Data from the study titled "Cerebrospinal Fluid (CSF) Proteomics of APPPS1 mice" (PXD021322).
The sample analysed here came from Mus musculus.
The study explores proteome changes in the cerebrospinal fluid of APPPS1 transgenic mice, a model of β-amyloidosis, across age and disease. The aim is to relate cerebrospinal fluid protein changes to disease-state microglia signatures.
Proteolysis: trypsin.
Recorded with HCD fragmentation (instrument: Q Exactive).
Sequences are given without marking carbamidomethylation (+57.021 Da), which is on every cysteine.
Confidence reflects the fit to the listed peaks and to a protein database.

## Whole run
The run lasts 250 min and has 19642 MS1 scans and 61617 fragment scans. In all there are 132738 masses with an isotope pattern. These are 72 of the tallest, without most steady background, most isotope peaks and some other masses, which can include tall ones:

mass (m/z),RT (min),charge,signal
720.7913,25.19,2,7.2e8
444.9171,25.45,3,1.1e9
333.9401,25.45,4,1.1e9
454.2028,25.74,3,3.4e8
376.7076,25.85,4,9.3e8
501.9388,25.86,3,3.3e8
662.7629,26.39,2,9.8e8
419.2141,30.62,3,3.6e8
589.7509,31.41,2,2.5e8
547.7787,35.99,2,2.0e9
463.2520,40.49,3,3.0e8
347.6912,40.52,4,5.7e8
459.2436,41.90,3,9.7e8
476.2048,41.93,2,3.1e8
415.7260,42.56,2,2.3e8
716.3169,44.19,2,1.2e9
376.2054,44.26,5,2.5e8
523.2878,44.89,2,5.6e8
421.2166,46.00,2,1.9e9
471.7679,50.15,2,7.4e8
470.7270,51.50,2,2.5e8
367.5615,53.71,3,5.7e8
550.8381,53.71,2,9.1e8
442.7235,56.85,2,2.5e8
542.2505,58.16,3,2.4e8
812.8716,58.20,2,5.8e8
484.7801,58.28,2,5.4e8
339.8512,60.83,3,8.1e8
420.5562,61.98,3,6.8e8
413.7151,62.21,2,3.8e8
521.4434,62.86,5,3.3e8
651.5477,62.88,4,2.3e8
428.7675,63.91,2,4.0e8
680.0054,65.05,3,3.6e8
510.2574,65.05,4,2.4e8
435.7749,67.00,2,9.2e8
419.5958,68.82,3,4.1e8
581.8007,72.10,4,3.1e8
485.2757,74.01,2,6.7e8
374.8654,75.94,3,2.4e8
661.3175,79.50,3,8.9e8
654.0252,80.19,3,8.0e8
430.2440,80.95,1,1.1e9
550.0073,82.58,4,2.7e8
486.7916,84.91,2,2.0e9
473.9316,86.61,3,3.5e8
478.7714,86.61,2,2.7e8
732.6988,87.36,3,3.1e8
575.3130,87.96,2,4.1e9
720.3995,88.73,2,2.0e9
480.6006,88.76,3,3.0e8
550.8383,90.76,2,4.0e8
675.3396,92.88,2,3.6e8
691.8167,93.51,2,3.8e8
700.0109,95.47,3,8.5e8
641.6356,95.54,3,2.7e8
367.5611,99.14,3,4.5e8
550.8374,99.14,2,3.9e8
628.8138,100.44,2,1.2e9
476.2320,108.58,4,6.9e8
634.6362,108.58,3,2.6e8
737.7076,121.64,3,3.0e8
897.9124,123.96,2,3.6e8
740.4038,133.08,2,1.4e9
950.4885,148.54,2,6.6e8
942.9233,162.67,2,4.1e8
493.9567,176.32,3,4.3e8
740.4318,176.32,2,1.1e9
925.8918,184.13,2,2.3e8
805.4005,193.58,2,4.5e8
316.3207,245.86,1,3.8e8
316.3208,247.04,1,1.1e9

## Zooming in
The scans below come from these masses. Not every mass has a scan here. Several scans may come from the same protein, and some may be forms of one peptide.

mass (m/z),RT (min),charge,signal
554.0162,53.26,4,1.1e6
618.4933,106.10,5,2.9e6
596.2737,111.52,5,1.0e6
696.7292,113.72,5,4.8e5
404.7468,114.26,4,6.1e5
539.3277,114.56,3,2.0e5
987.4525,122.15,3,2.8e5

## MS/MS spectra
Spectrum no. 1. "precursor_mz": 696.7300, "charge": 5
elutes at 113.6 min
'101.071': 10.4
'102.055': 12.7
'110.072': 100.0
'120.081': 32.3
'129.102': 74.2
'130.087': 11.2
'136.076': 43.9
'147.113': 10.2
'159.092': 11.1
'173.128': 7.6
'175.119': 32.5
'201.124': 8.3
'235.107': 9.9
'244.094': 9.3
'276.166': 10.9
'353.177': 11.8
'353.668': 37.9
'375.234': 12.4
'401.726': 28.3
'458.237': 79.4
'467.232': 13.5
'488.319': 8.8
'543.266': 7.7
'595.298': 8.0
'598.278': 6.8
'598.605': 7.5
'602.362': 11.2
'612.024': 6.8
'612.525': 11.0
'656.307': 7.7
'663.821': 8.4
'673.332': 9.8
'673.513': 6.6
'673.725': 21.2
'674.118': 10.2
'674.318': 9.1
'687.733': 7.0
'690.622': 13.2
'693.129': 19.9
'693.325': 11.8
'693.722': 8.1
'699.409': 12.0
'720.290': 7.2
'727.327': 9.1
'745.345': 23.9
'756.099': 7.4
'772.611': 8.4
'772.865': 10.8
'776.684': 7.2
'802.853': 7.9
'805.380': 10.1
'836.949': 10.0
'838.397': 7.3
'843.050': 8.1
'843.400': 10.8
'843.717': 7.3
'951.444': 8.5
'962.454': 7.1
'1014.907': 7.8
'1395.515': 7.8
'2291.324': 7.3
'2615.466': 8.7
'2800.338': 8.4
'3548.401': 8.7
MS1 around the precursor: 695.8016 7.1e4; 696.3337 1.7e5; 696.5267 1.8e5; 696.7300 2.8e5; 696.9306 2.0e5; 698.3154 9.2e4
Sequences that fit:
  DFKKNYHMYVYPVHWQFN[Deamidated]ELDQHPADR picked at isotope +1 | 0.45
  DFKKNYHMYVYPVHWQFNELDQHPADR picked at isotope +2 | 0.30
  DFKKNYHMYVYPVHWQFNELDQ[Deamidated]HPADR picked at isotope +1 | 0.10
  other | 0.15
From: SPARC-like protein 1 (Sparcl1, P70663)
Labelled peaks under the best match: 101.071 is imm Q, 102.055 is imm E, 110.072 is imm H, 120.081 is imm F, 136.076 is imm Y, 159.092 is imm W, 175.119 is y1, 235.107 is a2, 244.094 is DQ internal, 353.177 is y6-H2O 2+, 353.668 is y6-NH3 2+, 458.237 is y4, 467.232 is b7 2+, 543.266 is KNYH internal, 595.298 is y5, 598.278 is y10 2+, 598.605 is y14 3+, 663.821 is b10 2+, 693.129 is precursor-NH3 5+, 693.325 is precursor-NH3 5+ M+1, 727.327 is y12-NH3 2+, 745.345 is b11 2+, 838.397 is y7, 843.400 is b13 2+

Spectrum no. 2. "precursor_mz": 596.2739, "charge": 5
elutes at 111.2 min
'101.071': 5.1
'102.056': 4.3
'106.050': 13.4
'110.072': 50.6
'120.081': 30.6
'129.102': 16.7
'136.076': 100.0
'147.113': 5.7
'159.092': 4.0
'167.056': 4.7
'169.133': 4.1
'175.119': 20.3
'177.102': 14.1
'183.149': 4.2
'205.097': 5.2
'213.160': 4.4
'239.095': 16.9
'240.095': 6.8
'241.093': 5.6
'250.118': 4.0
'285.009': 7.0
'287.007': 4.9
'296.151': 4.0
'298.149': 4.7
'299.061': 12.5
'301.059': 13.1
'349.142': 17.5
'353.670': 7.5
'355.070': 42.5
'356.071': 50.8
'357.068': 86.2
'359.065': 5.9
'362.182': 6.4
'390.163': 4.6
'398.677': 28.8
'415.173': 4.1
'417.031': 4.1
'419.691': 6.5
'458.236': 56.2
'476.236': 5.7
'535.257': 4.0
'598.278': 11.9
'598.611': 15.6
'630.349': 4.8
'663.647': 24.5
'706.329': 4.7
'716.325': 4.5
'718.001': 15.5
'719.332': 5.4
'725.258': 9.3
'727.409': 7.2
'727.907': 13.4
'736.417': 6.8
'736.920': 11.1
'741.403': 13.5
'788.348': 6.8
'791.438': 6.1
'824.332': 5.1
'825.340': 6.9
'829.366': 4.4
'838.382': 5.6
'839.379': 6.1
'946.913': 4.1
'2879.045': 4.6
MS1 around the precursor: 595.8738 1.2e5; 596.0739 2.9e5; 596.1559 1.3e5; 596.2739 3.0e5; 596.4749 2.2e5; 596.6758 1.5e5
Sequences that fit:
  NYHM[Oxidation]YVYPVHWQFNELDQHPADR picked at isotope +2 | 0.90
  NYHM[Oxidation]YVYPVHWQFN[Deamidated]ELDQHPADR picked at isotope +1 | 0.05
From: SPARC-like protein 1 (Sparcl1, P70663)
Labelled peaks under the best match: 101.071 is imm Q, 102.056 is imm E, 110.072 is imm H, 120.081 is imm F, 136.076 is imm Y, 159.092 is imm W, 175.119 is y1, 250.118 is a2, 298.149 is y5 2+, 353.670 is y6-NH3 2+, 362.182 is y6 2+, 415.173 is b3, 419.691 is y7 2+, 458.236 is y4, 476.236 is y8 2+, 598.278 is y14 3+, 598.611 is y14 3+ M+1, 663.647 is y16 3+, 706.329 is y6-NH3, 718.001 is y17 3+, 725.258 is b5, 824.332 is b6, 825.340 is b6 M+1, 838.382 is y7, 839.379 is y7 M+1

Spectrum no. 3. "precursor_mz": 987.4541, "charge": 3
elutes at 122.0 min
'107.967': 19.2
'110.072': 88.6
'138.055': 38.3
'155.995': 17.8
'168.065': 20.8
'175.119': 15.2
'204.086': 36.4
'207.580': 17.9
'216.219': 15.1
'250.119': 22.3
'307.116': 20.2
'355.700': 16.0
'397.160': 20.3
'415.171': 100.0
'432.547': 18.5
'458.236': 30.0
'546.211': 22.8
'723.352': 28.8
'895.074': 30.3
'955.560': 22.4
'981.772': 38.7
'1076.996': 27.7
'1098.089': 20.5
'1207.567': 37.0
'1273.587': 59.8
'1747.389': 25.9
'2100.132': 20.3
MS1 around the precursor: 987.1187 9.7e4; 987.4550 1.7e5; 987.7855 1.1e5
Sequences that fit:
  NYHMYVYPVHWQFNELDQHPADR picked at isotope +1 | 0.55
  other | 0.45
From: SPARC-like protein 1 (Sparcl1, P70663), if the peptide is right
Labelled peaks: 110.072 is imm H, 175.119 is y1, 250.119 is a2, 397.160 is b3-H2O, 415.171 is b3, 458.236 is y4, 546.211 is b4, 723.352 is y6, 1207.567 is y19 2+

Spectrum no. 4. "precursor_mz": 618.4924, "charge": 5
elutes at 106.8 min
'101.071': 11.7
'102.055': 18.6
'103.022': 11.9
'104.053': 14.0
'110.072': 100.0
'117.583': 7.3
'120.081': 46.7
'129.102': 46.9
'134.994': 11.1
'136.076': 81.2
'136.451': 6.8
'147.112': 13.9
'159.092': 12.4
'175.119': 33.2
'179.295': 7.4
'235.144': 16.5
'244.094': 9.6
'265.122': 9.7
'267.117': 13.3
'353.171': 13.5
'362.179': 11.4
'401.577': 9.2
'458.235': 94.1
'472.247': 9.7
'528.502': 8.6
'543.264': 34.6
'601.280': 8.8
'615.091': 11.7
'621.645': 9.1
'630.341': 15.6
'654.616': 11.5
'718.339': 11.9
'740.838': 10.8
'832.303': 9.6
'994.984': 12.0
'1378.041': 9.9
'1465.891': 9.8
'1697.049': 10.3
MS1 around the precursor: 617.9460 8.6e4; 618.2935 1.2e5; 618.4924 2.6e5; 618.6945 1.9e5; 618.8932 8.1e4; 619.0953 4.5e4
Sequences that fit:
  KNYHMYVYPVHWQFNELDQHPADR picked at isotope +1 | 0.60
  other | 0.40
From: SPARC-like protein 1 (Sparcl1, P70663), if the peptide is right
Labelled peaks: 101.071 is imm Q, 102.055 is imm E, 104.053 is imm M, 110.072 is imm H, 120.081 is imm F, 136.076 is imm Y, 159.092 is imm W, 175.119 is y1, 244.094 is NE internal, 353.171 is y6-H2O 2+, 362.179 is y6 2+, 458.235 is y4, 543.264 is b4, 994.984 is y16 2+

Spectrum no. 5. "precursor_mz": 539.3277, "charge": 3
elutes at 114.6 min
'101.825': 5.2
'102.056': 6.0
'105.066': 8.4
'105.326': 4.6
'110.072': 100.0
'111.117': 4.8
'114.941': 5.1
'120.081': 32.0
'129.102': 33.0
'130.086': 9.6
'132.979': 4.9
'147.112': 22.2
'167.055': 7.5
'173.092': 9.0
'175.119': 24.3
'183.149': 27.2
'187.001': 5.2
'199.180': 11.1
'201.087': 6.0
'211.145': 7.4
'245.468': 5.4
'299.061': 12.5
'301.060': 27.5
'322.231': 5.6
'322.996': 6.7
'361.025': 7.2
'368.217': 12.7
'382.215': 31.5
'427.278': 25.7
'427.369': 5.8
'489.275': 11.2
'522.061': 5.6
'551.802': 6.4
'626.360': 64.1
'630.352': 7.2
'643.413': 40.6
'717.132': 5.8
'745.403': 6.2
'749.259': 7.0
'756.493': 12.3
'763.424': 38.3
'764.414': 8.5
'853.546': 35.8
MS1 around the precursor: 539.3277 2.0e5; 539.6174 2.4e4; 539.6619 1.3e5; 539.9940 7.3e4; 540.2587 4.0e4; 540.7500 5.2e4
Sequences that fit:
  RLLAGDHPIELLLR | 0.90
From: SPARC-like protein 1 (Sparcl1, P70663)
Labelled peaks: 102.056 is imm E, 110.072 is imm H, 175.119 is y1, 183.149 is PI-CO internal, 211.145 is PI internal, 382.215 is b7 2+, 427.278 is y7 2+, 551.802 is b10 2+, 626.360 is b6, 643.413 is y5, 745.403 is b7-H2O, 756.493 is y6, 763.424 is b7, 853.546 is y7

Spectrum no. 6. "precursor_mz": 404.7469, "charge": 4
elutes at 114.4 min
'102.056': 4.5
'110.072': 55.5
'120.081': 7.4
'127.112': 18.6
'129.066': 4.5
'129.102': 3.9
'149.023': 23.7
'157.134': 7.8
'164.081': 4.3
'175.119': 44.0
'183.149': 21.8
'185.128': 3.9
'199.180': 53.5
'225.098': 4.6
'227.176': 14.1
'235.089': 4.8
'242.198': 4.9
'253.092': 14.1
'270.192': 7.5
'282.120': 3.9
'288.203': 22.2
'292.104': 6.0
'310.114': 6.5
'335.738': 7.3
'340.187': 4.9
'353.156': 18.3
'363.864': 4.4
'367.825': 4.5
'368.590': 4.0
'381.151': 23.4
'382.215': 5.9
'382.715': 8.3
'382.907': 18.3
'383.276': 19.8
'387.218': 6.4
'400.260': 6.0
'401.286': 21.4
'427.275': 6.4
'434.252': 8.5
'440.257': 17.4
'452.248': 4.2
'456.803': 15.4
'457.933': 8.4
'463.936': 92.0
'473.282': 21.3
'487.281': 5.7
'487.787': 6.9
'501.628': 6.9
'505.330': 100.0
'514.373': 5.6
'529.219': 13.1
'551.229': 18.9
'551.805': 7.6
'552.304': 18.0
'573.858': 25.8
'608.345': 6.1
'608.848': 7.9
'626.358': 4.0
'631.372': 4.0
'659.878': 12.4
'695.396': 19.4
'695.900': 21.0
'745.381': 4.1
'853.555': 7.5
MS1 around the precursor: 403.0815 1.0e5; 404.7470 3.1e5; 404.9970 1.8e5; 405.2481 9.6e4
Same neutral mass and time as scan 5, whose b6, b7 2+, b10 2+, y7 and y7 2+ recur. So this is probably the same peptide, though this scan can't settle it alone.
Sequences that fit: unidentified

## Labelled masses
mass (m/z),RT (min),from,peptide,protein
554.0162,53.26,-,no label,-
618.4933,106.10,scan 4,KNYHMYVYPVHWQFNELDQHPADR picked at isotope +1 (uncertain),"Sparcl1, if the peptide is right"
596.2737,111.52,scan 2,NYHM[Oxidation]YVYPVHWQFNELDQHPADR picked at isotope +2,Sparcl1
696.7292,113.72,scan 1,DFKKNYHMYVYPVHWQFN[Deamidated]ELDQHPADR picked at isotope +1 (uncertain),Sparcl1
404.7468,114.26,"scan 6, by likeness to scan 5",RLLAGDHPIELLLR,Sparcl1
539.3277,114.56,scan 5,RLLAGDHPIELLLR,Sparcl1
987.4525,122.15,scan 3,NYHMYVYPVHWQFNELDQHPADR picked at isotope +1 (uncertain),"Sparcl1, if the peptide is right"

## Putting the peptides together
- Scans 1, 2 and 5: 3 peptides of SPARC-like protein 1 (Sparcl1, P70663). These scans cover residues 552-592 of its 650 residues. Scans 3 and 4 may belong here too.